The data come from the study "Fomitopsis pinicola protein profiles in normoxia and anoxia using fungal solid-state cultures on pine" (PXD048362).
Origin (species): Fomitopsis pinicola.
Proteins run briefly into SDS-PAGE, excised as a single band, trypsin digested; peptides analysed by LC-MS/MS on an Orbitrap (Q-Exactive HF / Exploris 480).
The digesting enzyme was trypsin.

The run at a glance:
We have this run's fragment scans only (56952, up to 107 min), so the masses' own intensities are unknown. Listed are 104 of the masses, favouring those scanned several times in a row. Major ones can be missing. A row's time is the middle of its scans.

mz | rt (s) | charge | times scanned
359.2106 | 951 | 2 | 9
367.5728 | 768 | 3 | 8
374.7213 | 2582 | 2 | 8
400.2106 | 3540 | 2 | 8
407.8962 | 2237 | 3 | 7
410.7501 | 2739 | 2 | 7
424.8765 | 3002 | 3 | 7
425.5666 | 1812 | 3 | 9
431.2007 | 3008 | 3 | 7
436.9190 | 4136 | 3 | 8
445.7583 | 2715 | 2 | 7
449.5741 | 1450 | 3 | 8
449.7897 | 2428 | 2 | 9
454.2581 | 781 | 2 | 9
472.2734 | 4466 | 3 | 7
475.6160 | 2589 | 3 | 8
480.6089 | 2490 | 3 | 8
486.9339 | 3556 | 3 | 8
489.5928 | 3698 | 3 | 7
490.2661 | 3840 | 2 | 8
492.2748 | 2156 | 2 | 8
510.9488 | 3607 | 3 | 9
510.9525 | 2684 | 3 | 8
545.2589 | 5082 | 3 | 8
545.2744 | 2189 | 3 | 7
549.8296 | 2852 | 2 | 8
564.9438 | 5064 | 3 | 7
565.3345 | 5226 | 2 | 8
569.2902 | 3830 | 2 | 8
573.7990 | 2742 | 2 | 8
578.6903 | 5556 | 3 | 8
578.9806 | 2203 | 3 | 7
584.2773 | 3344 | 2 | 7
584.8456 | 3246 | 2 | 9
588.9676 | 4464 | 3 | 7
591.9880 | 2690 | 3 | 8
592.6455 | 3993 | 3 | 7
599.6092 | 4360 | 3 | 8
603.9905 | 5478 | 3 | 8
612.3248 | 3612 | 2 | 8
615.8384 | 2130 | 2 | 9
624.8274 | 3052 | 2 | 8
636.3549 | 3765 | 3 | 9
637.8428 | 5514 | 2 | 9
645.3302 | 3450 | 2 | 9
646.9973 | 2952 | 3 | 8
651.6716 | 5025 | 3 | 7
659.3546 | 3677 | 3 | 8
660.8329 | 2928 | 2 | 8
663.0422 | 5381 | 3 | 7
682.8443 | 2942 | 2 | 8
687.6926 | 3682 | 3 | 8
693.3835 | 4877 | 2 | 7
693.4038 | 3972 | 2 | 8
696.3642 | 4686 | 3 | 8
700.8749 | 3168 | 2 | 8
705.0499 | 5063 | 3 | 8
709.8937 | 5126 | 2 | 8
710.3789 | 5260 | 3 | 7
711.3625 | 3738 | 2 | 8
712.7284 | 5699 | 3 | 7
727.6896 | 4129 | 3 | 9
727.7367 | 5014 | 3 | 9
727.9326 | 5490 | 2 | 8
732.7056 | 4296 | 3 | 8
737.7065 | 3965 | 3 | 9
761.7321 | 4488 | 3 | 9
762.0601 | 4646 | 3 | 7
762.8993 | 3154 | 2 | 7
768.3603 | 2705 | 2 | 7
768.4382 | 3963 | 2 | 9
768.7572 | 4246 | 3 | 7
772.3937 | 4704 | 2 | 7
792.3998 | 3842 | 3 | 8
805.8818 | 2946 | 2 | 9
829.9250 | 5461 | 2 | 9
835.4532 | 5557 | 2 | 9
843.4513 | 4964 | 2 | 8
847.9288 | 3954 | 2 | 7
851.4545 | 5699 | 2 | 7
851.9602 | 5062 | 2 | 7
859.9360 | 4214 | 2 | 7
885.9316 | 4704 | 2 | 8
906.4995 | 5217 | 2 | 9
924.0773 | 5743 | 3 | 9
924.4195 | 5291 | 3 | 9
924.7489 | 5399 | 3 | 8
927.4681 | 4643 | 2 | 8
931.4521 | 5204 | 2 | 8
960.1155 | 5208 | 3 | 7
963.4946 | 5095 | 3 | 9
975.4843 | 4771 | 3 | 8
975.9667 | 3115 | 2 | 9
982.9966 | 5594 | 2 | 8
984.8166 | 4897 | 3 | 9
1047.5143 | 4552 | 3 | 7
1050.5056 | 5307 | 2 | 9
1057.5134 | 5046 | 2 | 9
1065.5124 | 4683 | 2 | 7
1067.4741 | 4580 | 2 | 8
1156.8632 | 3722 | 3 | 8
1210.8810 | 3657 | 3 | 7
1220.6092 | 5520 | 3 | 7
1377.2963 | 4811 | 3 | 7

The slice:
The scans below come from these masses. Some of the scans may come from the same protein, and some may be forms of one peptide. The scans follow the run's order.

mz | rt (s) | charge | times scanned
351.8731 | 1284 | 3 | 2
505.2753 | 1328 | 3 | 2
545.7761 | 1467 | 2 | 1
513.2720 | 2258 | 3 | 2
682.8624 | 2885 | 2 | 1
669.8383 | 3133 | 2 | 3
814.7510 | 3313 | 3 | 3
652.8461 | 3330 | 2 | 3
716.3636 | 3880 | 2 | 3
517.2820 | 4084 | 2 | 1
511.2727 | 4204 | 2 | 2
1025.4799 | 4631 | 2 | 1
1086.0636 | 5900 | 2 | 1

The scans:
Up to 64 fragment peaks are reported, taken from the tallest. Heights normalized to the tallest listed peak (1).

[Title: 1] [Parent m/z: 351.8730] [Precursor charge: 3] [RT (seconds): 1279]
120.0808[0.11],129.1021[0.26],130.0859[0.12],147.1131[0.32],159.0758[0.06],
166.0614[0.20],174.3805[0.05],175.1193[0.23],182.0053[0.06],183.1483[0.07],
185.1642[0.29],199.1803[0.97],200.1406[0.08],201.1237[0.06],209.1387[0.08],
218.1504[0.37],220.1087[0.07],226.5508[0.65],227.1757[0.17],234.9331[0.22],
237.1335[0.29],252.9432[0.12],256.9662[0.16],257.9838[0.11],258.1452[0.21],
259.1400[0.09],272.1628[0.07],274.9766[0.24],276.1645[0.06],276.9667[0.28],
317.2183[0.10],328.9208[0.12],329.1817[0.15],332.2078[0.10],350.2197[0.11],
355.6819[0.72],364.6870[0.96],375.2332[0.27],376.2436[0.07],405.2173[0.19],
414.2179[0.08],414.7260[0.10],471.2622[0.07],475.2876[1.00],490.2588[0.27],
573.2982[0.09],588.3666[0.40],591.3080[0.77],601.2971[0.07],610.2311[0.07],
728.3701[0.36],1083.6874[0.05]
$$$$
Putative IDs:
#1 ILVHTDVTR | 99%
Fragment matches:
175.12: y1
276.16: y2
375.23: y3
490.26: y4
591.31: y5
728.37: y6
364.69: y6^2
414.22: y7^2
227.18: b2
259.14: y2-17
573.30: y5-18
355.68: y6-18^2
405.22: y7-18^2
199.18: a2
201.12: VT internal
209.14: VH-28 internal
237.13: VH internal
350.22: LVH internal

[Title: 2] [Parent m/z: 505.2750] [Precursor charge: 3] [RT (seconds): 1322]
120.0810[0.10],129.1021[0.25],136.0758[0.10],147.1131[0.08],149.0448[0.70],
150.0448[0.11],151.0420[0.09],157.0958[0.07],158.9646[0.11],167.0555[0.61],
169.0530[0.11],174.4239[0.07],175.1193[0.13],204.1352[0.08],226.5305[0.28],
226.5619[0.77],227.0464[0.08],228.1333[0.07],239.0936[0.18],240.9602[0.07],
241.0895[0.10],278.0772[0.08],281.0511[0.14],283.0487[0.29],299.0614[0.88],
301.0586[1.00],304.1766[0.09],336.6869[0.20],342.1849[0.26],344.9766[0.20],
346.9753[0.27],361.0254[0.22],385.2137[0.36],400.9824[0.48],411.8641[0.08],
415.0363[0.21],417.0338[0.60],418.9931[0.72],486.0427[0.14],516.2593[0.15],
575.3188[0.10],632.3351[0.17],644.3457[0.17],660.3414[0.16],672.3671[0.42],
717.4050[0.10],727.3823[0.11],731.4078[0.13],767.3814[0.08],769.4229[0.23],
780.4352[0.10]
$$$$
Putative IDs:
#1 FRPDKTPPTELGR | 99%
Fragment matches:
175.12: y1
575.32: y5
672.37: y6
336.69: y6^2
769.42: y7
385.21: y7^2
304.18: b2
516.26: b4
644.35: b5
727.38: b6-18
120.08: imm F

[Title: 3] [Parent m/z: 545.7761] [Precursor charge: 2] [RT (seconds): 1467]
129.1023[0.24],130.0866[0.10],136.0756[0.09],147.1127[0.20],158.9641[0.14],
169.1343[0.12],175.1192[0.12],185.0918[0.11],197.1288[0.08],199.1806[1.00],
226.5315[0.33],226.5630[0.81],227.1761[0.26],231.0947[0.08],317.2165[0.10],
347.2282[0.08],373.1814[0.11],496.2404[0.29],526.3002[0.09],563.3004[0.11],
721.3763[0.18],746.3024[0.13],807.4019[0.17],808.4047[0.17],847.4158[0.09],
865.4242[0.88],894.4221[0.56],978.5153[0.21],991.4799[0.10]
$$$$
Putative IDs:
#1 VPSTEMEAVK | 99%
Fragment matches:
147.11: y1
317.22: y3
807.40: y7
894.42: y8
991.48: y9
496.24: y9^2
197.13: b2
129.10: y1-18
130.09: y1-17
169.13: a2
Probably mixed in: LLGSSASEVTK, 2+, precursor 546.30. Ions: b2 227.18, y3 347.23, y5 563.30, y7 721.38, y8 808.40, y9 865.42, y10 978.52

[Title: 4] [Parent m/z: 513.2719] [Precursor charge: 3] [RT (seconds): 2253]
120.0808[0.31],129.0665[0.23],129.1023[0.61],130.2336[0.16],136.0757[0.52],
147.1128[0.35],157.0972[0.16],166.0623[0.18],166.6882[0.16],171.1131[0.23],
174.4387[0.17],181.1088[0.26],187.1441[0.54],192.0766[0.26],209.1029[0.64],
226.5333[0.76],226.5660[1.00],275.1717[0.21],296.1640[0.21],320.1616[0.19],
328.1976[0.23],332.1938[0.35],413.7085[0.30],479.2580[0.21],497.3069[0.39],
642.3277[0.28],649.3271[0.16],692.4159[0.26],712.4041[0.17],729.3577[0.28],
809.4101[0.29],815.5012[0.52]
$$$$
Putative IDs:
#1 AKQVIGDPSYFGAGK | 99%
Fragment matches:
147.11: y1
275.17: y3
332.19: y4
479.26: y5
642.33: y6
729.36: y7
413.71: y8^2
328.20: b3
712.40: b7
129.10: y1-18
120.08: imm F
136.08: imm Y

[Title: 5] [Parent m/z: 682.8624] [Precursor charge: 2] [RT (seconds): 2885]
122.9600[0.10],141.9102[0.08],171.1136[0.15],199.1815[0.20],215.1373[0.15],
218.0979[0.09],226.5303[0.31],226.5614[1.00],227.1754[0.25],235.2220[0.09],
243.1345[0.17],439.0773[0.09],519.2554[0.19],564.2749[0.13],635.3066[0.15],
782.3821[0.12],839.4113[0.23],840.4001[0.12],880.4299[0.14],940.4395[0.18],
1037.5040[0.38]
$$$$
Putative IDs:
#1 ILTPTGFATSNSR | 50%
#2 LLTPTGFATSNSR | 50%
Fragment matches for the leading candidate:
564.27: y5
635.31: y6
782.38: y7
839.41: y8
940.44: y9
1037.50: y10
519.26: y10^2
227.18: b2
199.18: a2
215.14: LT internal

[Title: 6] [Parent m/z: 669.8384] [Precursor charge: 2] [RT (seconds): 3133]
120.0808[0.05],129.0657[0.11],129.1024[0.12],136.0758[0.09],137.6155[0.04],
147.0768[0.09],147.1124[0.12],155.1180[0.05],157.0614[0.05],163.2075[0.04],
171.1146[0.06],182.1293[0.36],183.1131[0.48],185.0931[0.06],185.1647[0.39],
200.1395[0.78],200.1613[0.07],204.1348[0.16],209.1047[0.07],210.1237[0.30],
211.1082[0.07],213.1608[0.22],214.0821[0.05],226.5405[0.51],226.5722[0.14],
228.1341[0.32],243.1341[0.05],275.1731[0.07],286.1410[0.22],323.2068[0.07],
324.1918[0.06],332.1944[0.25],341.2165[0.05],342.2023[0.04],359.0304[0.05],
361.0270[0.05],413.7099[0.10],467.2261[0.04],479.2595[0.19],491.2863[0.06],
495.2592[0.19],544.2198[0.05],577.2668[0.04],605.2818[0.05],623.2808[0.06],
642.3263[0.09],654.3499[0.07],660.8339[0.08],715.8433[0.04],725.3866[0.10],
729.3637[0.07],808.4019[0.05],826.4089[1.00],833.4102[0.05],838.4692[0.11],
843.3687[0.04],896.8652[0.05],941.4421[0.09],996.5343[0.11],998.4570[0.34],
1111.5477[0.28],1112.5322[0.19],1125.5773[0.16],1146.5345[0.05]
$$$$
Compared with scan 4, the neutral mass is about 199.13 Da lighter. The peaks in common include that scan's y1, y3, y4, y5, y6, y7 and y8^2.
Putative IDs:
#1 QVIGDPSYFGAGK | 99%
Fragment matches:
147.11: y1
204.13: y2
275.17: y3
332.19: y4
479.26: y5
642.33: y6
729.36: y7
826.41: y8
413.71: y8^2
941.44: y9
998.46: y10
1111.55: y11
228.13: b2
341.22: b3
129.10: y1-18
808.40: y8-18
210.12: b2-18
211.11: b2-17
323.21: b3-18
324.19: b3-17
495.26: b5-18
200.14: a2
660.83: p-18^2
129.07: GA internal
171.11: IG internal
185.09: PS internal
185.16: VI-28 internal
213.16: VI internal
286.14: IGD internal
623.28: PSYFGA internal
120.08: imm F
136.08: imm Y

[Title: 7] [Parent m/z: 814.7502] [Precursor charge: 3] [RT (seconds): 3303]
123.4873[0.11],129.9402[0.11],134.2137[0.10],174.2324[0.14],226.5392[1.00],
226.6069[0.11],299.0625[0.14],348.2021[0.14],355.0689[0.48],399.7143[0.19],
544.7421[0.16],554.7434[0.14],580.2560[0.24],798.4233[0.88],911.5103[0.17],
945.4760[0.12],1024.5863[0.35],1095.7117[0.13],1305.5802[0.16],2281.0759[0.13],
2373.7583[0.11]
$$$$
Putative IDs:
#1 HPIPGTDDADSAQIIIPQNQVGR | 60%
Fragment matches:
798.42: y7
399.71: y7^2
911.51: y8
1024.59: y9
348.20: b3
1305.58: b13
544.74: b11-18^2
580.26: b12-18^2

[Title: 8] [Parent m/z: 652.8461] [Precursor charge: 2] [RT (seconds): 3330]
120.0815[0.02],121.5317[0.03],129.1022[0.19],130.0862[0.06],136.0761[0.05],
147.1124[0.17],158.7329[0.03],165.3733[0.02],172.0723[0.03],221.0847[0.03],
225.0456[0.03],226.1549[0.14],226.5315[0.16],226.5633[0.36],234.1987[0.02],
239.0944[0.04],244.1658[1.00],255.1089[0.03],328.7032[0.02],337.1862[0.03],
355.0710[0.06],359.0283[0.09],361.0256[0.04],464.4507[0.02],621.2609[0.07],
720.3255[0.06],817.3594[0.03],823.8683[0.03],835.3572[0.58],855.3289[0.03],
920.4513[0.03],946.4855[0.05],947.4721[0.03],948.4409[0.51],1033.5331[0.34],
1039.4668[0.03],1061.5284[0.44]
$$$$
Putative IDs:
#1 DRDYAVDLIPK | 99%
Fragment matches:
147.11: y1
244.17: y2
621.26: b5
720.33: b6
835.36: b7
948.44: b8
1061.53: b9
129.10: y1-18
130.09: y1-17
226.15: y2-18
255.11: b2-17
920.45: a8
1033.53: a9
136.08: imm Y

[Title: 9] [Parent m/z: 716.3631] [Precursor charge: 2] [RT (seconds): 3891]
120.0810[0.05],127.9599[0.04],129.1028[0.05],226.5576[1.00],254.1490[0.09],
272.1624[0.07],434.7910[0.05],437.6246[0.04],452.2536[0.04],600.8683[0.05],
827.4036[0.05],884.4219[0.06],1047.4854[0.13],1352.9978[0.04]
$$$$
Putative IDs:
#1 LSAIYGGTYMLDK | 90%
Fragment matches:
827.40: y7
884.42: y8
1047.49: y9
272.16: b3
129.10: y1-18
254.15: b3-18

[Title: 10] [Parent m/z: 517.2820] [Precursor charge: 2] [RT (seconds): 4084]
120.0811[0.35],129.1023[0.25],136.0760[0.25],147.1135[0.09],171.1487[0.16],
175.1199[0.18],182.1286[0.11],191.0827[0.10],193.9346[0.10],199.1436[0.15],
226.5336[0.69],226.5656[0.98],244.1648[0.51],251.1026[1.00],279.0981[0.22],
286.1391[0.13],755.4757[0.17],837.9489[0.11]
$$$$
Putative IDs:
#1 DYAVDLIPK | 90%
Fragment matches:
147.11: y1
244.16: y2
755.48: y7
279.10: b2
129.10: y1-18
251.10: a2
286.14: AVD internal
136.08: imm Y

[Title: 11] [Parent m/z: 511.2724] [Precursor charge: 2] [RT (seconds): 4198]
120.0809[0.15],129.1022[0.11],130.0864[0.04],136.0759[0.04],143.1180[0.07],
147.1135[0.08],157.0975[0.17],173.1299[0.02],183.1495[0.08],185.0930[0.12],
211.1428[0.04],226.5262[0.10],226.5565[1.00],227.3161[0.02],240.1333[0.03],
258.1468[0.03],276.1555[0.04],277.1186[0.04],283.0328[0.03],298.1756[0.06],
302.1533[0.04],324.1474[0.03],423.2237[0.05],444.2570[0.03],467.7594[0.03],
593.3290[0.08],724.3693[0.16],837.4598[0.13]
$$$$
Putative IDs:
#1 SPLMGLFEK | 99%
Fragment matches:
147.11: y1
276.16: y2
423.22: y3
593.33: y5
724.37: y6
837.46: y7
467.76: y8^2
185.09: b2
298.18: b3
129.10: y1-18
130.09: y1-17
258.15: y2-18
157.10: a2
183.15: PL-28 internal
211.14: PL internal
277.12: FE internal
302.15: LMG internal
120.08: imm F

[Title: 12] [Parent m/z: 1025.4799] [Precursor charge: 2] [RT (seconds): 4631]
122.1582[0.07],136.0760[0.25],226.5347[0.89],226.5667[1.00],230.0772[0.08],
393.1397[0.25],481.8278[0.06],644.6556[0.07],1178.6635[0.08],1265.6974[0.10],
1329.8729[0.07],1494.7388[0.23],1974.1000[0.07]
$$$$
Putative IDs:
#1 NDYYGGDSASLNLTQLYR | 90%
Fragment matches:
1178.66: y10
1265.70: y11
1494.74: y14
230.08: b2
393.14: b3
136.08: imm Y

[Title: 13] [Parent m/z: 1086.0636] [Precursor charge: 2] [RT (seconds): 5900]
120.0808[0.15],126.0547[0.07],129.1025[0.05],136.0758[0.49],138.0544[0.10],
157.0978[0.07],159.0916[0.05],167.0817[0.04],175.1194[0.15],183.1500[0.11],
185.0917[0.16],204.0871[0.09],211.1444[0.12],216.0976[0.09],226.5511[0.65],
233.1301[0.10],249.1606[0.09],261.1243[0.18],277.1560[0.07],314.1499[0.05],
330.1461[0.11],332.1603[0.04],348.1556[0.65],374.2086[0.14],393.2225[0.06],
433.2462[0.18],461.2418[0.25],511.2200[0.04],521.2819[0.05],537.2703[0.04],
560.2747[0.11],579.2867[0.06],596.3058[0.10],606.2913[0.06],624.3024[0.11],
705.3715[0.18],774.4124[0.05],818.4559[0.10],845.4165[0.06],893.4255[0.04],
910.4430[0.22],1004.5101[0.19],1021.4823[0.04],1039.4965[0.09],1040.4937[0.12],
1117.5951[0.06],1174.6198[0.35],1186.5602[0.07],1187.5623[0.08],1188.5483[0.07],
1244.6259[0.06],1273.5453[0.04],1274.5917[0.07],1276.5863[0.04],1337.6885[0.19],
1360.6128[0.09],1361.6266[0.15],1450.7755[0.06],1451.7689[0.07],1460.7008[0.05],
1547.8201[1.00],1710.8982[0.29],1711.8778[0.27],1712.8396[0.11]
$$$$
Putative IDs:
#1 SPYIYPLYGLGELPQSFAR | 99%
Fragment matches:
175.12: y1
393.22: y3
705.37: y6
818.46: y7
1004.51: y9
1117.60: y10
1174.62: y11
1337.69: y12
1450.78: y13
1547.82: y14
774.41: y14^2
1710.90: y15
185.09: b2
348.16: b3
461.24: b4
624.30: b5
167.08: b2-18
330.15: b3-18
606.29: b5-18
157.10: a2
433.25: a4
596.31: a5
183.15: PL-28 internal
211.14: PL internal
216.10: QS internal
233.13: PY-28 internal
249.16: YI-28 internal
261.12: PY internal
277.16: YI internal
374.21: PYI internal
537.27: PYIY internal
120.08: imm F
136.08: imm Y
1451.77: y13 isotope

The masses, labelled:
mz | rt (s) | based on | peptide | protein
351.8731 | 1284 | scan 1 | ILVHTDVTR | Rab GDP dissociation inhibitor (S8G0J5)
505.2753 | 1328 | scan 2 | FRPDKTPPTELGR | Rab GDP dissociation inhibitor (S8G0J5)
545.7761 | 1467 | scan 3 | VPSTEMEAVK | Rab GDP dissociation inhibitor (S8G0J5)
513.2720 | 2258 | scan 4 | AKQVIGDPSYFGAGK | Rab GDP dissociation inhibitor (S8G0J5)
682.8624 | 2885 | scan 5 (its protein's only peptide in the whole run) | ILTPTGFATSNSR (I or L uncertain) | SigF-like NTF2-like domain-containing protein (S8DTV6) (rests on one peptide)
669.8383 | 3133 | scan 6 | QVIGDPSYFGAGK | Rab GDP dissociation inhibitor (S8G0J5)
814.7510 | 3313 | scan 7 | HPIPGTDDADSAQIIIPQNQVGR (uncertain) | Rab GDP dissociation inhibitor (S8G0J5), if the peptide is right
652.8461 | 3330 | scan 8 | DRDYAVDLIPK | Rab GDP dissociation inhibitor (S8G0J5)
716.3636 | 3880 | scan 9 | LSAIYGGTYMLDK | Rab GDP dissociation inhibitor (S8G0J5)
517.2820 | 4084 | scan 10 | DYAVDLIPK | Rab GDP dissociation inhibitor (S8G0J5)
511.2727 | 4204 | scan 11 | SPLMGLFEK | Rab GDP dissociation inhibitor (S8G0J5)
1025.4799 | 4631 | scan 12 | NDYYGGDSASLNLTQLYR | Rab GDP dissociation inhibitor (S8G0J5)
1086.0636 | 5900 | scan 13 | SPYIYPLYGLGELPQSFAR | Rab GDP dissociation inhibitor (S8G0J5)

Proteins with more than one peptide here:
- Scans 1, 2, 3, 4, 6, 8, 9, 10, 11, 12 and 13: 11 peptides of Rab GDP dissociation inhibitor (FOMPIDRAFT_1022074, S8G0J5, Fomitopsis schrenkii). These scans cover residues 36-53, 55-78, 89-97, 118-136, 221-252 and 277-291 of its 449 residues. Scan 7 may belong here too.